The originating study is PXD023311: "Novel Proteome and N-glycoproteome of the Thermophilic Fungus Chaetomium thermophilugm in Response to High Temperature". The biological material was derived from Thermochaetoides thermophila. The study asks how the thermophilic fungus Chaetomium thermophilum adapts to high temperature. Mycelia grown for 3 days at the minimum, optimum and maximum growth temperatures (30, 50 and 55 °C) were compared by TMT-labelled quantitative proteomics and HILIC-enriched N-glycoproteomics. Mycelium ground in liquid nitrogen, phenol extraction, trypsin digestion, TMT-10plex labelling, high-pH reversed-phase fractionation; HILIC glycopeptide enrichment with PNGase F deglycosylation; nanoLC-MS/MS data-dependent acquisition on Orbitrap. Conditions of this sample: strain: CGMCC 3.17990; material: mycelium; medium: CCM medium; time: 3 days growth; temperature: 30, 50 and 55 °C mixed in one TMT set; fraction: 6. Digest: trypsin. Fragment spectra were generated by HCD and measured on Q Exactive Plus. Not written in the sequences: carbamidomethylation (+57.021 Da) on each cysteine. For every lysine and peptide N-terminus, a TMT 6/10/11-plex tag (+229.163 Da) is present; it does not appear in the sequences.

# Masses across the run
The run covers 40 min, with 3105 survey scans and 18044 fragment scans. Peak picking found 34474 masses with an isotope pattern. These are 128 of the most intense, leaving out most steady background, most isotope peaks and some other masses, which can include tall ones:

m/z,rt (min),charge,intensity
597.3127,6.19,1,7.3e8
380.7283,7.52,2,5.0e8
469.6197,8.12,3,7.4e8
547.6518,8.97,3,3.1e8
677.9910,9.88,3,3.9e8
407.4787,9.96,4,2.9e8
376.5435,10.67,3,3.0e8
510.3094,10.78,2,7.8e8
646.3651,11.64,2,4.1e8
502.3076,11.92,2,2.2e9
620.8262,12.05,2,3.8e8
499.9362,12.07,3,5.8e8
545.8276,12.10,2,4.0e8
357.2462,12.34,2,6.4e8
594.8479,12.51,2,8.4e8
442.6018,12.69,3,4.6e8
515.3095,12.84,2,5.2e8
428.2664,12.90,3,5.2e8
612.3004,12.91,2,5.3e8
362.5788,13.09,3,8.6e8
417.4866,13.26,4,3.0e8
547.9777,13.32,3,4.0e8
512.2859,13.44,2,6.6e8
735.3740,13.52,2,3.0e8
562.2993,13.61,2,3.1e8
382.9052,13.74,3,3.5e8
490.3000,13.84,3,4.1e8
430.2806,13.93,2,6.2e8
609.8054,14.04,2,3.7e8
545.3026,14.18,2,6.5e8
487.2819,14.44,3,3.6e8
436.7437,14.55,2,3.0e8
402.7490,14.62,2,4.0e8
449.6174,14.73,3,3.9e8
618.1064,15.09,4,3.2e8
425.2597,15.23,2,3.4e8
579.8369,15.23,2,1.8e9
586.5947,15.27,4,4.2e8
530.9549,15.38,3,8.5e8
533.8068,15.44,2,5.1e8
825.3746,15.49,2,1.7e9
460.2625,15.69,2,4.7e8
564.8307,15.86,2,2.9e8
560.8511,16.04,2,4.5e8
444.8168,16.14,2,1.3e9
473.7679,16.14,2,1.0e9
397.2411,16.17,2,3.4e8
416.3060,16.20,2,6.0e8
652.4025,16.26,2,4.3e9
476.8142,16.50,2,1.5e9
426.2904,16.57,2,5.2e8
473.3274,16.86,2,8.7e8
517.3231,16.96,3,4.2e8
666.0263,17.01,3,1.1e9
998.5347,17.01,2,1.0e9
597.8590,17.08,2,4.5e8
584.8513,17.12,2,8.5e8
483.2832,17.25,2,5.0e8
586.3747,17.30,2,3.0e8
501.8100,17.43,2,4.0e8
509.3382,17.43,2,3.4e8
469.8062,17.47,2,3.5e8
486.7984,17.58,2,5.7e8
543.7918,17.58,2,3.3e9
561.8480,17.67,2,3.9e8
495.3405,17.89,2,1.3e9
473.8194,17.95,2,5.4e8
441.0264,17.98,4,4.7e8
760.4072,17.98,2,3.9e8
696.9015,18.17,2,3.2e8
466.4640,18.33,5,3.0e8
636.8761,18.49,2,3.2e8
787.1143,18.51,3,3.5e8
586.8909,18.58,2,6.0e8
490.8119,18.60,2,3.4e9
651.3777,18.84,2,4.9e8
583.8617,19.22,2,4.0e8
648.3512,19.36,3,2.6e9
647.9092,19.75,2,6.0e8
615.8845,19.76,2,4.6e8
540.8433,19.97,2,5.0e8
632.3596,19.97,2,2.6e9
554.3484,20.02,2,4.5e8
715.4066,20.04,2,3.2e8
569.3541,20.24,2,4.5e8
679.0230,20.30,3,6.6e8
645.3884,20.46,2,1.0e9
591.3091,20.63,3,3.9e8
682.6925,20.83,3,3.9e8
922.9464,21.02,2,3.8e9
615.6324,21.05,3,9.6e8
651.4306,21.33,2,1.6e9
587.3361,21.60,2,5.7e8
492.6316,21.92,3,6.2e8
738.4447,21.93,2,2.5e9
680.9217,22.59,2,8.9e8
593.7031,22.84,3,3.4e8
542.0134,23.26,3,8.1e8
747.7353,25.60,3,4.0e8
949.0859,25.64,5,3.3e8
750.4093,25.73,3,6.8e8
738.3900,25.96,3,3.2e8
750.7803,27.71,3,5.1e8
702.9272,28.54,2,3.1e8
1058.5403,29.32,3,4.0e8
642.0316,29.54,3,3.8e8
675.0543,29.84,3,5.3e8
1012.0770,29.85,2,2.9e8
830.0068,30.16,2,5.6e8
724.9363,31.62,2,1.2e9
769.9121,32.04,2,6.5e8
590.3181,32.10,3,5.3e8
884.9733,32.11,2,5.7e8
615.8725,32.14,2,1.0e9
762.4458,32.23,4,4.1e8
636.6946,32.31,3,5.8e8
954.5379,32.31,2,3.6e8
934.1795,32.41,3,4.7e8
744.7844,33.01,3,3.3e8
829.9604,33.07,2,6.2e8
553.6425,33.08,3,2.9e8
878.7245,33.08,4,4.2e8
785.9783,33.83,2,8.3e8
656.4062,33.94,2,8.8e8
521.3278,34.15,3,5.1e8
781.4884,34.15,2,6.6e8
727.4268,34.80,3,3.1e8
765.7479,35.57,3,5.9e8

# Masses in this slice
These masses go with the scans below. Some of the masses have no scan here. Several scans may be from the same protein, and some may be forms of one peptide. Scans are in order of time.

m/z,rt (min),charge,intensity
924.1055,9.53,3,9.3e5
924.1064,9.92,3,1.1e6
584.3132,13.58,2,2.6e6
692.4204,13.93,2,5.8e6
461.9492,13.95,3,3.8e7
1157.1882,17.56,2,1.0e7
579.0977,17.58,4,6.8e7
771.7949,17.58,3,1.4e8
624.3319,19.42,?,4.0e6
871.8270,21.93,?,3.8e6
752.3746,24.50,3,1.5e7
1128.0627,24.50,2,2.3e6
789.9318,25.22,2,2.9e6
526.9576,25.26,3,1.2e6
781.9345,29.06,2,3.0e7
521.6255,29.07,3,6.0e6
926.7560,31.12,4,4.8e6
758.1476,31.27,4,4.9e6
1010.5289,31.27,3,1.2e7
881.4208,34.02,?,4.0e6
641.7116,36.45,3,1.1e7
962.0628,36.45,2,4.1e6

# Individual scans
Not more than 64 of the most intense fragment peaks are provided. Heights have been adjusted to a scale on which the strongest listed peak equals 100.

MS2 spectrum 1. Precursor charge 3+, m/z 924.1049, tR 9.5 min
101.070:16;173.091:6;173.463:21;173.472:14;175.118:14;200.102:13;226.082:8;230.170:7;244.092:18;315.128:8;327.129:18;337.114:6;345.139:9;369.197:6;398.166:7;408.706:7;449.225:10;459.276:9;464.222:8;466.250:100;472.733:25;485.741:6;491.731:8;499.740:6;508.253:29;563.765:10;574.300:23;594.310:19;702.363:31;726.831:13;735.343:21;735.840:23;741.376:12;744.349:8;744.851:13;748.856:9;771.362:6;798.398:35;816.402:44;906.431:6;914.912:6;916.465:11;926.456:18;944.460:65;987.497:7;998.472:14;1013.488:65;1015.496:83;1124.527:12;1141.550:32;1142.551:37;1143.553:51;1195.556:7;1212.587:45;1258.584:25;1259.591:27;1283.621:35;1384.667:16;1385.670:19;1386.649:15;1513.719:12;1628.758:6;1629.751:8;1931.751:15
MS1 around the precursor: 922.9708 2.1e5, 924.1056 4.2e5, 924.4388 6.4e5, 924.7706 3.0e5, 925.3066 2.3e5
Best hit: TQN[+0.9840]QNQAQDQTAAQSQGFQPGHR, 0.98
Protein: RNB domain-containing protein (CTHT_0027950, G0S7F4, Chaetomium thermophilum)
Ions assigned: {"Imm-Q": 101.070, "int(TA)": 173.091, "y1": 175.118, "int(QA)": 200.102, "cleaved tag": 230.170, "int(QN[+0.9840])": 244.092, "int(AQD)": 315.128, "int(DQT-H2O)": 327.129, "int(DQT)": 345.139, "y3": 369.197, "y4-NH3": 449.225, "b2": 459.276, "y4": 466.250, "b3": 574.300, "y5": 594.310, "b4": 702.363, "y6": 741.376, "y7": 798.398, "b5": 816.402, "a6": 916.465, "y8": 926.456, "b6": 944.460, "a7": 987.497, "b7-NH3": 998.472, "y9": 1013.488, "b7": 1015.496, "y10-NH3": 1124.527, "y10": 1141.550, "y10 M+1": 1142.551, "b8": 1143.553, "y11-NH3": 1195.556, "y11": 1212.587, "b9": 1258.584, "b9 M+1": 1259.591, "y12": 1283.621, "y13": 1384.667, "y13 M+1": 1385.670, "b10": 1386.649, "b13": 1629.751}

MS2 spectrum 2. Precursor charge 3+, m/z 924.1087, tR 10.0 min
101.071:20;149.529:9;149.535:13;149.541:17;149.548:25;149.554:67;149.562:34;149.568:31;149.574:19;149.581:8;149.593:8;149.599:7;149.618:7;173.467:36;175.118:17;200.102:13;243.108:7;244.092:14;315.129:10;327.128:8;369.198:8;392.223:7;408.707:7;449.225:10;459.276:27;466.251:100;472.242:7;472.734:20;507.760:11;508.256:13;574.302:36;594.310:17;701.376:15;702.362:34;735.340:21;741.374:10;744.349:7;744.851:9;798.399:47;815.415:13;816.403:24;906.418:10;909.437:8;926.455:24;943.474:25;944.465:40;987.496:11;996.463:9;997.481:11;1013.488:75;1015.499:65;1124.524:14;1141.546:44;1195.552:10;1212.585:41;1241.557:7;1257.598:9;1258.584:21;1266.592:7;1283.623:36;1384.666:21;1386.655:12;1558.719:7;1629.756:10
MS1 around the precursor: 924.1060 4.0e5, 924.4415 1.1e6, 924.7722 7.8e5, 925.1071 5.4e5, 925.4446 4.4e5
The same precursor as scan 1. The peaks in common include that scan's y6, y7, y8, y9, y10, y11, y12 and y13.
Best hit: TQN[+0.9840]QNQAQDQTAAQSQGFQPGHR, 0.98
Protein: RNB domain-containing protein (CTHT_0027950, G0S7F4, Chaetomium thermophilum)
Ions assigned: {"Imm-Q": 101.071, "y1": 175.118, "int(QA)": 200.102, "int(QN)": 243.108, "int(QN[+0.9840])": 244.092, "int(AQD)": 315.129, "y3": 369.198, "y4-NH3": 449.225, "b2": 459.276, "y4": 466.251, "b3": 574.302, "y5": 594.310, "b4": 702.362, "y6": 741.374, "y7": 798.399, "b5": 816.403, "y8-NH3": 909.437, "y8": 926.455, "b6": 944.465, "y9-NH3": 996.463, "b7-H2O": 997.481, "y9": 1013.488, "b7": 1015.499, "y10-NH3": 1124.524, "y10": 1141.546, "y11-NH3": 1195.552, "y11": 1212.585, "b9-NH3": 1241.557, "b9": 1258.584, "y12-NH3": 1266.592, "y12": 1283.623, "y13": 1384.666, "b10": 1386.655, "b12": 1558.719, "b13": 1629.756}

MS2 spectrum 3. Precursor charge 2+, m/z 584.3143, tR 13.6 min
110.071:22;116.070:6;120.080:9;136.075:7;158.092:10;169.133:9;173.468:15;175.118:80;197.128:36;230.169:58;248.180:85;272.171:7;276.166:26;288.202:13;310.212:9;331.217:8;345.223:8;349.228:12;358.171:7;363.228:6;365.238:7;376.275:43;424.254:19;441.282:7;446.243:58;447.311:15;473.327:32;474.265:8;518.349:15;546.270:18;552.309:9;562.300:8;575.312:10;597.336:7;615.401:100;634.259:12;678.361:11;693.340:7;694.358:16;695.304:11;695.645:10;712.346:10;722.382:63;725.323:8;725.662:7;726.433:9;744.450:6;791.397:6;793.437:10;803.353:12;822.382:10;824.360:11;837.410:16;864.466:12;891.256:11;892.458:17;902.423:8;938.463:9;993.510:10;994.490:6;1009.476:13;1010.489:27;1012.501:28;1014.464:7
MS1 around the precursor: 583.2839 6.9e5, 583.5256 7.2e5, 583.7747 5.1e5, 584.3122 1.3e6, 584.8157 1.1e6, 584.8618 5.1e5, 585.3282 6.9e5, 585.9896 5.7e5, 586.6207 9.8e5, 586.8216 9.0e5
Best hit: TN[+0.9840]TFVAER, 0.99
Protein: RNB domain-containing protein (CTHT_0027950, G0S7F4, Chaetomium thermophilum)
Ions assigned: {"Imm-F": 120.080, "y1-NH3": 158.092, "y1": 175.118, "cleaved tag": 230.169, "b1": 331.217, "y3-NH3": 358.171, "b2": 446.243, "y4": 474.265, "p-H2O^2": 575.312, "b4": 694.358, "y6": 722.382, "y7": 837.410, "b6": 864.466, "b7": 993.510}

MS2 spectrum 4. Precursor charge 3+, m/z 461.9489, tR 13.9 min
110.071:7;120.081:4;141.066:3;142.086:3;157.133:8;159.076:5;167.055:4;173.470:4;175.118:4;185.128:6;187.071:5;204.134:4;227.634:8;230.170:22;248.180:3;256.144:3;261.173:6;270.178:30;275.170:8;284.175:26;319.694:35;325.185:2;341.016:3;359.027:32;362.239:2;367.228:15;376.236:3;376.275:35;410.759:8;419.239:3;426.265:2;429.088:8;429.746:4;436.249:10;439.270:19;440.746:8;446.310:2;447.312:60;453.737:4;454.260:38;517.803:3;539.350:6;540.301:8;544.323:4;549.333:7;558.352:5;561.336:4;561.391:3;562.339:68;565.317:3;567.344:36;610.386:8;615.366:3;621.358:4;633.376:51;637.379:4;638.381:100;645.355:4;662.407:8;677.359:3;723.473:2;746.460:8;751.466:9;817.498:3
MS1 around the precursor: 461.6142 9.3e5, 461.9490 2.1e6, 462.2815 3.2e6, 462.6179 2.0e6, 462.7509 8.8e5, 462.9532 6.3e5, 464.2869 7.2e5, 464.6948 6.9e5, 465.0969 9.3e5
Best hit: HSLALADAK, 0.99
Protein: RNB domain-containing protein (CTHT_0027950, G0S7F4, Chaetomium thermophilum)
Ions assigned: {"Imm-H": 110.071, "int(LA-CO)": 157.133, "int(AD-CO)": 159.076, "int(LA)": 185.128, "int(AD)": 187.071, "b2^2": 227.634, "cleaved tag": 230.170, "b3-H2O^2": 275.170, "b3^2": 284.175, "b4^2": 319.694, "b1": 367.228, "b5^2": 376.236, "y1": 376.275, "a2": 426.265, "b2-H2O": 436.249, "y2": 447.312, "b2": 454.260, "a3": 539.350, "y3-H2O": 544.323, "b3-H2O": 549.333, "y3": 562.339, "b3": 567.344, "a4": 610.386, "y4-H2O": 615.366, "y4": 633.376, "b4": 638.381, "a5": 723.473, "y5": 746.460, "b5": 751.466, "y6": 817.498}

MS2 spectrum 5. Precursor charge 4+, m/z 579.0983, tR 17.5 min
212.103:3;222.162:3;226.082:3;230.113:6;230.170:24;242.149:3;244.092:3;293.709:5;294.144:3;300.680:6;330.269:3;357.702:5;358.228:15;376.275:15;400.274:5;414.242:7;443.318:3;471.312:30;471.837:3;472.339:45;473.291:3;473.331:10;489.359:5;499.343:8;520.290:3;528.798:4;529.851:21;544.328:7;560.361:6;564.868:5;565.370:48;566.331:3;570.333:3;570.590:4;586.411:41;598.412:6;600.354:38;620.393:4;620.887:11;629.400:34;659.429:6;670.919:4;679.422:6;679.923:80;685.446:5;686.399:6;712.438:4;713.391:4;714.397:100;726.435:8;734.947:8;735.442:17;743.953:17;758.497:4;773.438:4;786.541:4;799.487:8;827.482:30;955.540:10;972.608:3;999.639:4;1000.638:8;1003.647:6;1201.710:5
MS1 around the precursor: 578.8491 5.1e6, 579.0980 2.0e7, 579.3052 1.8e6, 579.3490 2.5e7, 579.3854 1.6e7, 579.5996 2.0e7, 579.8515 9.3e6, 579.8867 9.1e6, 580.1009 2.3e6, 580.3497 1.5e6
Best hit: QIENLQTQADKPIK, 0.99
Protein: peptidylprolyl isomerase (CTHT_0046150, G0S9J9, Chaetomium thermophilum)
Ions assigned: {"int(QT-H2O)": 212.103, "int(EN-H2O)": 226.082, "int(QT)": 230.113, "cleaved tag": 230.170, "int(LQ)": 242.149, "int(EN)": 244.092, "y3^2": 293.709, "b1": 358.228, "y1": 376.275, "a2": 443.318, "b2": 471.312, "y4^2": 472.339, "int(DK)": 473.291, "y2": 489.359, "y5^2": 529.851, "int(ADK)": 544.328, "y6^2": 565.370, "y3": 586.411, "b3": 600.354, "y7-H2O^2": 620.393, "y7-NH3^2": 620.887, "y7^2": 629.400, "y8-H2O^2": 670.919, "y8^2": 679.923, "a4": 686.399, "b4": 714.397, "y9-H2O^2": 734.947, "y9-NH3^2": 735.442, "y9^2": 743.953, "a5": 799.487, "b5": 827.482, "b6": 955.540}

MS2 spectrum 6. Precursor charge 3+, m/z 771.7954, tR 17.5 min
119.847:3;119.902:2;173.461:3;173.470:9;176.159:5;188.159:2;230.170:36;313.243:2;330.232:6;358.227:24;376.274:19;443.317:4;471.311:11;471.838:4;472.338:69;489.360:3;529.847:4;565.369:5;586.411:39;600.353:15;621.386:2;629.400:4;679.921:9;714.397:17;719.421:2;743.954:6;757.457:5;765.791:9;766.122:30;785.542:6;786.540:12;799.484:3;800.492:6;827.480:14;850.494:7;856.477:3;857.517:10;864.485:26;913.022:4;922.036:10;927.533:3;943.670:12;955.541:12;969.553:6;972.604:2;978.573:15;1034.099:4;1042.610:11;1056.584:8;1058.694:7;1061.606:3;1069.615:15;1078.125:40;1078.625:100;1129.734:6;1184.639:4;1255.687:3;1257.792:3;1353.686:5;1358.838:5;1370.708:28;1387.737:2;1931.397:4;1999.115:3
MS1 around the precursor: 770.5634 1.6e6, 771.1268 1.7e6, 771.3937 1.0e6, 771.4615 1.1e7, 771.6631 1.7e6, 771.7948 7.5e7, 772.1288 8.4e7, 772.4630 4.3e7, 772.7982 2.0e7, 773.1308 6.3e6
Same neutral mass as scan 5, at another charge and at about the same time. Recurring here: that scan's y2, y3, y4^2, y5^2, y6^2, y7^2, y8^2 and y9^2.
Best hit: QIENLQTQADKPIK, 0.99
Protein: peptidylprolyl isomerase (CTHT_0046150, G0S9J9, Chaetomium thermophilum)
Ions assigned: {"cleaved tag": 230.170, "a1": 330.232, "b1": 358.227, "y1": 376.274, "a2": 443.317, "b2": 471.311, "y4^2": 472.338, "y2": 489.360, "y5^2": 529.847, "y6^2": 565.369, "y3": 586.411, "b3": 600.353, "y7^2": 629.400, "y8^2": 679.921, "b4": 714.397, "y9^2": 743.954, "p-H2O^3": 765.791, "p-NH3^3": 766.122, "a5": 799.484, "y10^2": 800.492, "b5": 827.480, "y11^2": 857.517, "b11^2": 864.485, "y12^2": 922.036, "y4": 943.670, "b6": 955.541, "b13^2": 969.553, "y13^2": 978.573, "b7": 1056.584, "y5": 1058.694, "y6": 1129.734, "b8": 1184.639, "b9": 1255.687, "y7": 1257.792, "b10-NH3": 1353.686, "y8": 1358.838, "b10": 1370.708}

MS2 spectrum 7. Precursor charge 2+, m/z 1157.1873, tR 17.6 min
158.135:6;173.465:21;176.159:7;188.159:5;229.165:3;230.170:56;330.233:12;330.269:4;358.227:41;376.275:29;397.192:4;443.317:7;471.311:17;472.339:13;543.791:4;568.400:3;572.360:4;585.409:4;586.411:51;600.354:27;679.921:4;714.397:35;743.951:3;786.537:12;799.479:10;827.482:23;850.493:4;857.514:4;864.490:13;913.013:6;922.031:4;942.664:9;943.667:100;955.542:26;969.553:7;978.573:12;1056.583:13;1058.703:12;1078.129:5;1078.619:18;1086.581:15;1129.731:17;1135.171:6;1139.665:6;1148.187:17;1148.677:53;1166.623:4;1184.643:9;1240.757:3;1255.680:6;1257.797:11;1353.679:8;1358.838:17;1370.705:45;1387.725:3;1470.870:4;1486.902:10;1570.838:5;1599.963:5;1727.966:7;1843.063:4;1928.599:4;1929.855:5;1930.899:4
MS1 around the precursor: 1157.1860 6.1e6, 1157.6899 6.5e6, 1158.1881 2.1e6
Same neutral mass as scan 5, at another charge and at about the same time. Recurring here: scan 5's b3, b4, b5, b6, y1, y3, y8^2 and y9^2.
Best hit: QIENLQTQADKPIK, 0.99
Protein: peptidylprolyl isomerase (CTHT_0046150, G0S9J9, Chaetomium thermophilum)
Ions assigned: {"cleaved tag": 230.170, "a1": 330.233, "b1": 358.227, "y1": 376.275, "a2": 443.317, "b2": 471.311, "y3-H2O": 568.400, "a3": 572.360, "y3": 586.411, "b3": 600.354, "y8^2": 679.921, "b4": 714.397, "y9^2": 743.951, "a5": 799.479, "b5": 827.482, "y11^2": 857.514, "b11^2": 864.490, "b12^2": 913.013, "y12^2": 922.031, "y4": 943.667, "b6": 955.542, "b13^2": 969.553, "y13^2": 978.573, "b7": 1056.583, "y5": 1058.703, "y6": 1129.731, "p-H2O^2": 1148.187, "p-NH3^2": 1148.677, "b8-H2O": 1166.623, "b8": 1184.643, "y7-NH3": 1240.757, "b9": 1255.680, "y7": 1257.797, "b10-NH3": 1353.679, "y8": 1358.838, "b10": 1370.705, "y9": 1486.902, "b11": 1727.966, "y12": 1843.063}

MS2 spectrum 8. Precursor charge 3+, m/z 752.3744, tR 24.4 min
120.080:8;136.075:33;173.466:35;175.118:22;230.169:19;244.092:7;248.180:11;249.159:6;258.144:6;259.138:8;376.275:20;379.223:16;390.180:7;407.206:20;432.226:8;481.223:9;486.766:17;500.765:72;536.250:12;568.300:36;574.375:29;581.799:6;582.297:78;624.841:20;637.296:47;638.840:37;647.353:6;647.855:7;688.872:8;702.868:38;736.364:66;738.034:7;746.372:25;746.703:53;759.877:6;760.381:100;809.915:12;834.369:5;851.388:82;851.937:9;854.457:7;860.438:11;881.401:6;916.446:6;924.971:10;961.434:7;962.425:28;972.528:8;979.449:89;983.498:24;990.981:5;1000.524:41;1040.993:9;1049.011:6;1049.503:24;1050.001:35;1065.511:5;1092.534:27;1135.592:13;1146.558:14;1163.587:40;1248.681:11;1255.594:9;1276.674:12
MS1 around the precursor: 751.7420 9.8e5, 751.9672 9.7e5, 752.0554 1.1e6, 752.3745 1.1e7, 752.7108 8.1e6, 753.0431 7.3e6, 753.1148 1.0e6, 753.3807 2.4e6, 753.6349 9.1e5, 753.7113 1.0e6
Best hit: LREEGGEYIQDVTEMTR, 0.99
Protein: RNB domain-containing protein (CTHT_0027950, G0S7F4, Chaetomium thermophilum)
Ions assigned: {"Imm-Y": 136.075, "y1": 175.118, "cleaved tag": 230.169, "int(QD)": 244.092, "y2-NH3": 259.138, "b4^2": 379.223, "y3-NH3": 390.180, "y3": 407.206, "y8-H2O^2": 481.223, "b7^2": 500.765, "y4": 536.250, "b8^2": 582.297, "y5": 637.296, "b9^2": 638.840, "b10^2": 702.868, "y6": 736.364, "p-H2O^3": 746.372, "p-NH3^3": 746.703, "b11^2": 760.381, "b12^2": 809.915, "y7-NH3": 834.369, "y7": 851.388, "b6-NH3": 854.457, "b13^2": 860.438, "b14-NH3^2": 916.446, "y8-H2O": 961.434, "y8-NH3": 962.425, "a7": 972.528, "y8": 979.449, "b7-NH3": 983.498, "b7": 1000.524, "y9": 1092.534, "a8": 1135.592, "b8-NH3": 1146.558, "b8": 1163.587, "a9": 1248.681, "y10": 1255.594, "b9": 1276.674}

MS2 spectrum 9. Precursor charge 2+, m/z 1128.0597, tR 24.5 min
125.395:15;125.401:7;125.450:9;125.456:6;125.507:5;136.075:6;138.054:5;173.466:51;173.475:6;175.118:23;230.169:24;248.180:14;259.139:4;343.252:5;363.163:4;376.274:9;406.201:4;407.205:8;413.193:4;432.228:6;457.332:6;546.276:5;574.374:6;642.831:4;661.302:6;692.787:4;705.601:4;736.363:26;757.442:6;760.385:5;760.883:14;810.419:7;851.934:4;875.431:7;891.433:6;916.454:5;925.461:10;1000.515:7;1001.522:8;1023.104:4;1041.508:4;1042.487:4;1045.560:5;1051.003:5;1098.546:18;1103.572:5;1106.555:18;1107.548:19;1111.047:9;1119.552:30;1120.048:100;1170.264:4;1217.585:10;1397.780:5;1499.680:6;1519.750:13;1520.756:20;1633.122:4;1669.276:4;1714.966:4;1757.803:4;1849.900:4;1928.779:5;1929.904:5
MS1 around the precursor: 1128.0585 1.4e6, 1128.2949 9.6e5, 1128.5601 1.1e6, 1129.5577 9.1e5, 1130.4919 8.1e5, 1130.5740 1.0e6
Same neutral mass as scan 8, at another charge and at about the same time. The peaks in common include scan 8's b7, b11^2, y1, y3 and y6.
Best hit: LREEGGEYIQDVTEMTR, 0.90
Protein: RNB domain-containing protein (CTHT_0027950, G0S7F4, Chaetomium thermophilum)
Ions assigned: {"Imm-Y": 136.075, "y1": 175.118, "cleaved tag": 230.169, "y2-NH3": 259.139, "b1": 343.252, "y3": 407.205, "y6": 736.363, "b4": 757.442, "b11^2": 760.385, "b13-NH3^2": 851.934, "b14-NH3^2": 916.454, "b7": 1000.515, "b7 M+1": 1001.522, "p-NH3^2": 1119.552, "b11": 1519.750, "b11 M+1": 1520.756}

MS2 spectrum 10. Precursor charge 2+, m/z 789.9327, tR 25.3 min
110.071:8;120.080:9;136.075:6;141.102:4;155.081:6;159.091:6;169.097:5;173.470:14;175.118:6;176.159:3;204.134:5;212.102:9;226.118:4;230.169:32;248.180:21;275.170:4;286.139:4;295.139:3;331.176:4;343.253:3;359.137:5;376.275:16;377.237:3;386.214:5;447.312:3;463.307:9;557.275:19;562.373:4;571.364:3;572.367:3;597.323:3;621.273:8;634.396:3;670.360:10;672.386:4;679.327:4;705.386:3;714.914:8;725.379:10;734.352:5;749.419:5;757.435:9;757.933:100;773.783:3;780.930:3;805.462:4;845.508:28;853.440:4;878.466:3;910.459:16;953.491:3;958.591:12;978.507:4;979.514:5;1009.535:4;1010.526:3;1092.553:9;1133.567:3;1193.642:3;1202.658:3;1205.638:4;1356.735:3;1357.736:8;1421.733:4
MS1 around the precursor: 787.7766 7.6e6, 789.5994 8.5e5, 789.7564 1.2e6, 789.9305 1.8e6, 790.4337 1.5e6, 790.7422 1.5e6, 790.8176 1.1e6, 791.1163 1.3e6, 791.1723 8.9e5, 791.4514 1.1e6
Best hit: M[+15.9949]EDIPWVSK, 0.99
Protein: Xylosidase-like protein (CTHT_0011440, G0S0W1, Chaetomium thermophilum)
Ions assigned: {"Imm-W": 159.091, "cleaved tag": 230.169, "y1": 376.275, "y2": 463.307, "b3-CH4SO": 557.275, "y3": 562.373, "b3": 621.273, "b4-CH4SO": 670.360, "b4": 734.352, "p-CH4SO^2": 757.933, "p-H2O^2": 780.930, "y5": 845.508, "b6-CH4SO": 953.491, "y6": 958.591, "y8": 1202.658}

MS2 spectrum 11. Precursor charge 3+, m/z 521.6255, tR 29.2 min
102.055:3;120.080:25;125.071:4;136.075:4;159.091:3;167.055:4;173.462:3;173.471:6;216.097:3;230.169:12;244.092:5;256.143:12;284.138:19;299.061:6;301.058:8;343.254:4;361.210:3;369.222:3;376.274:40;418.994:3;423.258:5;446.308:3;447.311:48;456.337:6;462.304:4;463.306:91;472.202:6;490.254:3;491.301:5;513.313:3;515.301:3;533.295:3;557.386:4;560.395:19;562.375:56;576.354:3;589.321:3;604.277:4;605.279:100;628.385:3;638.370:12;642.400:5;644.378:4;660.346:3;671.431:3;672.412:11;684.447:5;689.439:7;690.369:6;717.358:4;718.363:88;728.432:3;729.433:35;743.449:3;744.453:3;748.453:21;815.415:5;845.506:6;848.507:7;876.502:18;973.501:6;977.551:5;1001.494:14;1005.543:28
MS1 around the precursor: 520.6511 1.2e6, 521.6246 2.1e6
Against scan 10, the neutral mass is about 16.00 Da lighter. Recurring here: scan 10's y1, y2, y3 and y5. Moved by the same mass: that scan's b3 to 605.279, b4 to 718.363.
Best hit: MEDIPWVSK, 0.99
Protein: Xylosidase-like protein (CTHT_0011440, G0S0W1, Chaetomium thermophilum)
Ions assigned: {"Imm-E": 102.055, "Imm-W": 159.091, "cleaved tag": 230.169, "int(PW-CO)": 256.143, "int(PW)": 284.138, "b1": 361.210, "y1": 376.274, "y5^2": 423.258, "y2": 463.306, "b2": 490.254, "y3": 562.375, "b3": 605.279, "a4": 690.369, "b4": 718.363, "y4": 748.453, "b5": 815.415, "y5": 845.506, "a6": 973.501, "b6": 1001.494}
Looks chimeric with: IITDGFEIAK, charge 3, m/z 522.32; its peaks: y2 447.311, b2 456.337, b3 557.386, y3 560.395, b4 672.412, y4 689.439, b5 729.433, b6 876.502, b7 1005.543

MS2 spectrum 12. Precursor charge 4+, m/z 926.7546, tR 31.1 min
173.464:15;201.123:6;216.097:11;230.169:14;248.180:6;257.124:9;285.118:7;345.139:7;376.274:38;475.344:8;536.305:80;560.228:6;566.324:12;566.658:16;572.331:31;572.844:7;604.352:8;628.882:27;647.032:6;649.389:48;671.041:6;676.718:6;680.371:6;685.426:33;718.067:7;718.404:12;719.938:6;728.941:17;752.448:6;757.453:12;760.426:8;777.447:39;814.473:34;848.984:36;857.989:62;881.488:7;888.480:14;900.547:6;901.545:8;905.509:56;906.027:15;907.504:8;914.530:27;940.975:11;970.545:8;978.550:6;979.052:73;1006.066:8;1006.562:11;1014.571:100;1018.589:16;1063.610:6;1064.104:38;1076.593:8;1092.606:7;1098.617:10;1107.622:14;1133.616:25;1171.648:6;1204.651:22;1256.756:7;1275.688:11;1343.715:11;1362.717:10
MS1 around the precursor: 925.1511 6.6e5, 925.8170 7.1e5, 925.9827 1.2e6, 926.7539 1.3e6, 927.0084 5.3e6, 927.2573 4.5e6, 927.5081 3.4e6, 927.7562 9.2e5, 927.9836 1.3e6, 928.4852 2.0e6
Best hit: AQKDELILSGNSLEAVSQSAADIQQICK, 0.99
Protein: 60S ribosomal protein l9-like protein (CTHT_0009740, G0S0E5, Chaetomium thermophilum)
Ions assigned: {"int(LS)": 201.123, "int(SQ)": 216.097, "cleaved tag": 230.169, "int(QQ)": 257.124, "int(SAAD)": 345.139, "y1": 376.274, "y2": 536.305, "b7^2": 628.882, "y3": 649.389, "b8^2": 685.426, "b9-H2O^2": 719.938, "b9^2": 728.941, "b10^2": 757.453, "y4-NH3": 760.426, "y4": 777.447, "b11^2": 814.473, "b12-H2O^2": 848.984, "b12^2": 857.989, "y5-NH3": 888.480, "b4": 901.545, "y5": 905.509, "b13^2": 914.530, "b14-NH3^2": 970.545, "b14^2": 979.052, "b15-NH3^2": 1006.066, "b15-NH3^2 M+1": 1006.562, "b15^2": 1014.571, "y6": 1018.589, "b16^2": 1064.104, "b17-H2O^2": 1098.617, "b17^2": 1107.622, "y7": 1133.616, "b18^2": 1171.648, "y8": 1204.651, "b7": 1256.756, "y9": 1275.688, "b22^2": 1343.715, "y10": 1362.717}

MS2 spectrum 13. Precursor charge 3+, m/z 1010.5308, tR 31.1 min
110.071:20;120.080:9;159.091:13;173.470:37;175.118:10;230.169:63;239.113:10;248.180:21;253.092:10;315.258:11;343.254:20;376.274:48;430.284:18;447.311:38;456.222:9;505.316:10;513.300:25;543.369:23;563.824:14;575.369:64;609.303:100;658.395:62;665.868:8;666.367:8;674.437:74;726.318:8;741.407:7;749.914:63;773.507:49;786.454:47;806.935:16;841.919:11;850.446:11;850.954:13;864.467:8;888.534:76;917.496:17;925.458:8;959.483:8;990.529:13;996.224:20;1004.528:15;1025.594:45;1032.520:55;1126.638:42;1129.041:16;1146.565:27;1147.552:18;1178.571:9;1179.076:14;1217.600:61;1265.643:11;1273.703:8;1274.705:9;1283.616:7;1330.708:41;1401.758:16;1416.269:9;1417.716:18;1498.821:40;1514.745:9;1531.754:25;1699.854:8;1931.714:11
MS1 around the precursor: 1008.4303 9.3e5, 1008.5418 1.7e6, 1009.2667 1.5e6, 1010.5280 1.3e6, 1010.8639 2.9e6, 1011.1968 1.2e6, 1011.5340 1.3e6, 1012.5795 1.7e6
Best hit: LSIDQMDNALSNPAGFTHDVVQAK, 0.99
Protein: RNB domain-containing protein (CTHT_0027950, G0S7F4, Chaetomium thermophilum)
Ions assigned: {"Imm-H": 110.071, "Imm-F": 120.080, "cleaved tag": 230.169, "int(TH)": 239.113, "int(HD)": 253.092, "a1": 315.258, "b1": 343.254, "y1": 376.274, "b2": 430.284, "y2": 447.311, "y7^2": 513.300, "b3": 543.369, "y8^2": 563.824, "y3": 575.369, "b4": 658.395, "y10^2": 665.868, "y10^2 M+1": 666.367, "y4": 674.437, "y12-NH3^2": 741.407, "y12^2": 749.914, "y5": 773.507, "b5": 786.454, "y13^2": 806.935, "y14^2": 850.446, "y14^2 M+1": 850.954, "y6": 888.534, "b6": 917.496, "y17-H2O^2": 990.529, "p-H2O^3": 1004.528, "y7": 1025.594, "b7": 1032.520, "y8": 1126.638, "b19^2": 1129.041, "b8": 1146.565, "b20^2": 1178.571, "b20^2 M+1": 1179.076, "b9": 1217.600, "y9": 1273.703, "y9 M+1": 1274.705, "b22-NH3^2": 1283.616, "y11": 1401.758, "b11": 1417.716, "y12": 1498.821, "b12-NH3": 1514.745, "b12": 1531.754, "b14": 1699.854}

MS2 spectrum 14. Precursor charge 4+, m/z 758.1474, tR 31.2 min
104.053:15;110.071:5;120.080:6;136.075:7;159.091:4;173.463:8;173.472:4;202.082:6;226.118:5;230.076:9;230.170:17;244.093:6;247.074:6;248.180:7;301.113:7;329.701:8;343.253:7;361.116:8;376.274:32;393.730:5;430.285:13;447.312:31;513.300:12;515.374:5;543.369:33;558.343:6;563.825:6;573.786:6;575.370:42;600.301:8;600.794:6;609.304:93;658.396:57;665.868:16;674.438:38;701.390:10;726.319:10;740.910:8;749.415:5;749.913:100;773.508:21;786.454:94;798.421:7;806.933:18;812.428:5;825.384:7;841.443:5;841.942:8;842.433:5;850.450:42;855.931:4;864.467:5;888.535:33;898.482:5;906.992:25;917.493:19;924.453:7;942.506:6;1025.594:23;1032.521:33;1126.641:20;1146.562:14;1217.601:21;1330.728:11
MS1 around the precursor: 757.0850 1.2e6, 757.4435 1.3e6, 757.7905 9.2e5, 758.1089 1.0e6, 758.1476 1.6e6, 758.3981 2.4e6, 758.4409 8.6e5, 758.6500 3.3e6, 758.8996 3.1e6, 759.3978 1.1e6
The same neutral mass as scan 13, in a different charge state and at about the same time. Recurring here: scan 13's y7, y7^2, y8, y8^2, y10^2, y12^2, y13^2 and y14^2.
Best hit: LSIDQMDNALSNPAGFTHDVVQAK, 0.99
Protein: RNB domain-containing protein (CTHT_0027950, G0S7F4, Chaetomium thermophilum)
Ions assigned: {"Imm-M": 104.053, "Imm-H": 110.071, "Imm-F": 120.080, "int(SN)": 202.082, "int(PAG)": 226.118, "int(DN)": 230.076, "cleaved tag": 230.170, "int(DQ)": 244.093, "int(MD)": 247.074, "int(DNA)": 301.113, "b1": 343.253, "int(MDN)": 361.116, "y1": 376.274, "b2": 430.285, "y2": 447.312, "y7^2": 513.300, "a3": 515.374, "b3": 543.369, "y3-NH3": 558.343, "y8^2": 563.825, "y3": 575.370, "b4": 658.396, "y10^2": 665.868, "y4": 674.438, "y11^2": 701.390, "y12-H2O^2": 740.910, "y12^2": 749.913, "y5": 773.508, "b5": 786.454, "y13-NH3^2": 798.421, "y13^2": 806.933, "y14-H2O^2": 841.443, "y14-NH3^2": 841.942, "y14^2": 850.450, "y6": 888.535, "y15-NH3^2": 898.482, "y15^2": 906.992, "b6": 917.493, "y16^2": 942.506, "y7": 1025.594, "b7": 1032.521, "y8": 1126.641, "b8": 1146.562, "b9": 1217.601, "y10": 1330.728}

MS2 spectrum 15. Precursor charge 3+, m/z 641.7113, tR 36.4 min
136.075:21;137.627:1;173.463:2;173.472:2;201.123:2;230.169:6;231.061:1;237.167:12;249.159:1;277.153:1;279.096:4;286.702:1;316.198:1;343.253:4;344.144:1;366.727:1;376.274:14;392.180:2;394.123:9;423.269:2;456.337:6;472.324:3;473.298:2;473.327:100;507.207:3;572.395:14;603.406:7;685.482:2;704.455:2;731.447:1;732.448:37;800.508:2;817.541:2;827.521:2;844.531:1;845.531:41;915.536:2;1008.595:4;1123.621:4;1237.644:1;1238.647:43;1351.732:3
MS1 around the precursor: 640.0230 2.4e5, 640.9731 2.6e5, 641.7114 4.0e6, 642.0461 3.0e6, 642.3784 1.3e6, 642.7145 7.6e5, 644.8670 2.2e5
Best hit: IIFELYN[+0.9840]DIVPK, 0.99
Protein: peptidylprolyl isomerase (CTHT_0046150, G0S9J9, Chaetomium thermophilum)
Ions assigned: {"Imm-Y": 136.075, "cleaved tag": 230.169, "int(N[+0.9840]D)": 231.061, "y2^2": 237.167, "int(LY-CO)": 249.159, "int(LY)": 277.153, "int(YN[+0.9840])": 279.096, "y3^2": 286.702, "b1": 343.253, "int(N[+0.9840]DI)": 344.144, "y1": 376.274, "int(LYN[+0.9840])": 392.180, "int(YN[+0.9840]D)": 394.123, "b2": 456.337, "y2": 473.327, "int(LYN[+0.9840]D)": 507.207, "y3": 572.395, "b3": 603.406, "y4": 685.482, "a4": 704.455, "b4": 732.448, "y5": 800.508, "a5": 817.541, "b5-H2O": 827.521, "b5": 845.531, "y6": 915.536, "b6": 1008.595, "b7": 1123.621, "b8": 1238.647, "b9": 1351.732}

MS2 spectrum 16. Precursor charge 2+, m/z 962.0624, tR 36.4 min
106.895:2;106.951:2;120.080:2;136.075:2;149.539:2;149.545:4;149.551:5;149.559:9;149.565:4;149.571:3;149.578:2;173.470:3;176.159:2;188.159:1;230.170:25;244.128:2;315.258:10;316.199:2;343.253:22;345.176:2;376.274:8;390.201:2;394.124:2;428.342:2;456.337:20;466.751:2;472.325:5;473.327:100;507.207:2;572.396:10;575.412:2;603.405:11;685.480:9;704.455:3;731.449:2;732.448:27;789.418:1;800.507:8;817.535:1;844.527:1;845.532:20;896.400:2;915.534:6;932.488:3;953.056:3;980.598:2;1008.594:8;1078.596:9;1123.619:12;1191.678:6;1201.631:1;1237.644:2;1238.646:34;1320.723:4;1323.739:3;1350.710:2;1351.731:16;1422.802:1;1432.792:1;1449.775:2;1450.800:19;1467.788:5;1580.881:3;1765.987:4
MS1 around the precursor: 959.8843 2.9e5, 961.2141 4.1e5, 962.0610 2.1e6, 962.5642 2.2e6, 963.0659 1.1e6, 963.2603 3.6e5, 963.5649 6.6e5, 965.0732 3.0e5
The same neutral mass as scan 15, in a different charge state and at about the same time. Recurring here: scan 15's b8, b9, y1, y2, y3, y4, y5 and y6.
Best hit: IIFELYN[+0.9840]DIVPK, 0.99
Protein: peptidylprolyl isomerase (CTHT_0046150, G0S9J9, Chaetomium thermophilum)
Ions assigned: {"Imm-F": 120.080, "Imm-Y": 136.075, "cleaved tag": 230.170, "a1": 315.258, "b1": 343.253, "y1": 376.274, "int(IFE)": 390.201, "int(YN[+0.9840]D)": 394.124, "a2": 428.342, "b2": 456.337, "y2": 473.327, "int(LYN[+0.9840]D)": 507.207, "y3": 572.396, "a3": 575.412, "b3": 603.405, "y4": 685.480, "a4": 704.455, "b4": 732.448, "y5": 800.507, "a5": 817.535, "b5": 845.532, "y6": 915.534, "p-H2O^2": 953.056, "a6": 980.598, "b6": 1008.594, "y7": 1078.596, "b7": 1123.619, "y8": 1191.678, "b8": 1238.646, "y9": 1320.723, "a9": 1323.739, "b9": 1351.731, "a10": 1422.802, "b10-H2O": 1432.792, "y10-H2O": 1449.775, "b10": 1450.800, "y10": 1467.788, "y11": 1580.881}

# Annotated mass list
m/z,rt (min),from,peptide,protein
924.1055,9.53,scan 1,TQN[+0.9840]QNQAQDQTAAQSQGFQPGHR,RNB domain-containing protein (G0S7F4)
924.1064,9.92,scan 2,TQN[+0.9840]QNQAQDQTAAQSQGFQPGHR,RNB domain-containing protein (G0S7F4)
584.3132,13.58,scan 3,TN[+0.9840]TFVAER,RNB domain-containing protein (G0S7F4)
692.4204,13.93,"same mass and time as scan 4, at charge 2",HSLALADAK,RNB domain-containing protein (G0S7F4)
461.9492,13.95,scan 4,HSLALADAK,RNB domain-containing protein (G0S7F4)
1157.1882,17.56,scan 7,QIENLQTQADKPIK,peptidylprolyl isomerase (G0S9J9)
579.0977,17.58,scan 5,QIENLQTQADKPIK,peptidylprolyl isomerase (G0S9J9)
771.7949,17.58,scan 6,QIENLQTQADKPIK,peptidylprolyl isomerase (G0S9J9)
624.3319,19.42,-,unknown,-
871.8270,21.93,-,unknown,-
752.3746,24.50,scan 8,LREEGGEYIQDVTEMTR,RNB domain-containing protein (G0S7F4)
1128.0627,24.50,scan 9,LREEGGEYIQDVTEMTR,RNB domain-containing protein (G0S7F4)
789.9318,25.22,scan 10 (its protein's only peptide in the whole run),M[+15.9949]EDIPWVSK,Xylosidase-like protein (G0S0W1) (rests on one peptide)
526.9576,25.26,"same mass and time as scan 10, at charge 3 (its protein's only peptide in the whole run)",M[+15.9949]EDIPWVSK,Xylosidase-like protein (G0S0W1) (rests on one peptide)
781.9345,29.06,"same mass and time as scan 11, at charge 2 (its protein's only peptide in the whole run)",MEDIPWVSK,Xylosidase-like protein (G0S0W1) (rests on one peptide)
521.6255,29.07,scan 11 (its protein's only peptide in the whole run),MEDIPWVSK,Xylosidase-like protein (G0S0W1) (rests on one peptide)
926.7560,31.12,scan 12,AQKDELILSGNSLEAVSQSAADIQQICK,60S ribosomal protein l9-like protein (G0S0E5)
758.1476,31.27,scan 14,LSIDQMDNALSNPAGFTHDVVQAK,RNB domain-containing protein (G0S7F4)
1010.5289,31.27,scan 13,LSIDQMDNALSNPAGFTHDVVQAK,RNB domain-containing protein (G0S7F4)
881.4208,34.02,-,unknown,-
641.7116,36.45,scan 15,IIFELYN[+0.9840]DIVPK,peptidylprolyl isomerase (G0S9J9)
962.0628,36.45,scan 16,IIFELYN[+0.9840]DIVPK,peptidylprolyl isomerase (G0S9J9)

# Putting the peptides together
- Scans 1, 2, 3, 4, 8, 9, 13 and 14: 5 peptides of RNB domain-containing protein (CTHT_0027950, G0S7F4, Chaetomium thermophilum). These scans cover residues 176-184, 293-315, 853-876, 937-944 and 1306-1322 of its 1348 residues.
- Scans 5, 6, 7, 15 and 16: 2 peptides of peptidylprolyl isomerase (CTHT_0046150, G0S9J9, Chaetomium thermophilum). These scans cover residues 34-45 and 162-175 of its 382 residues.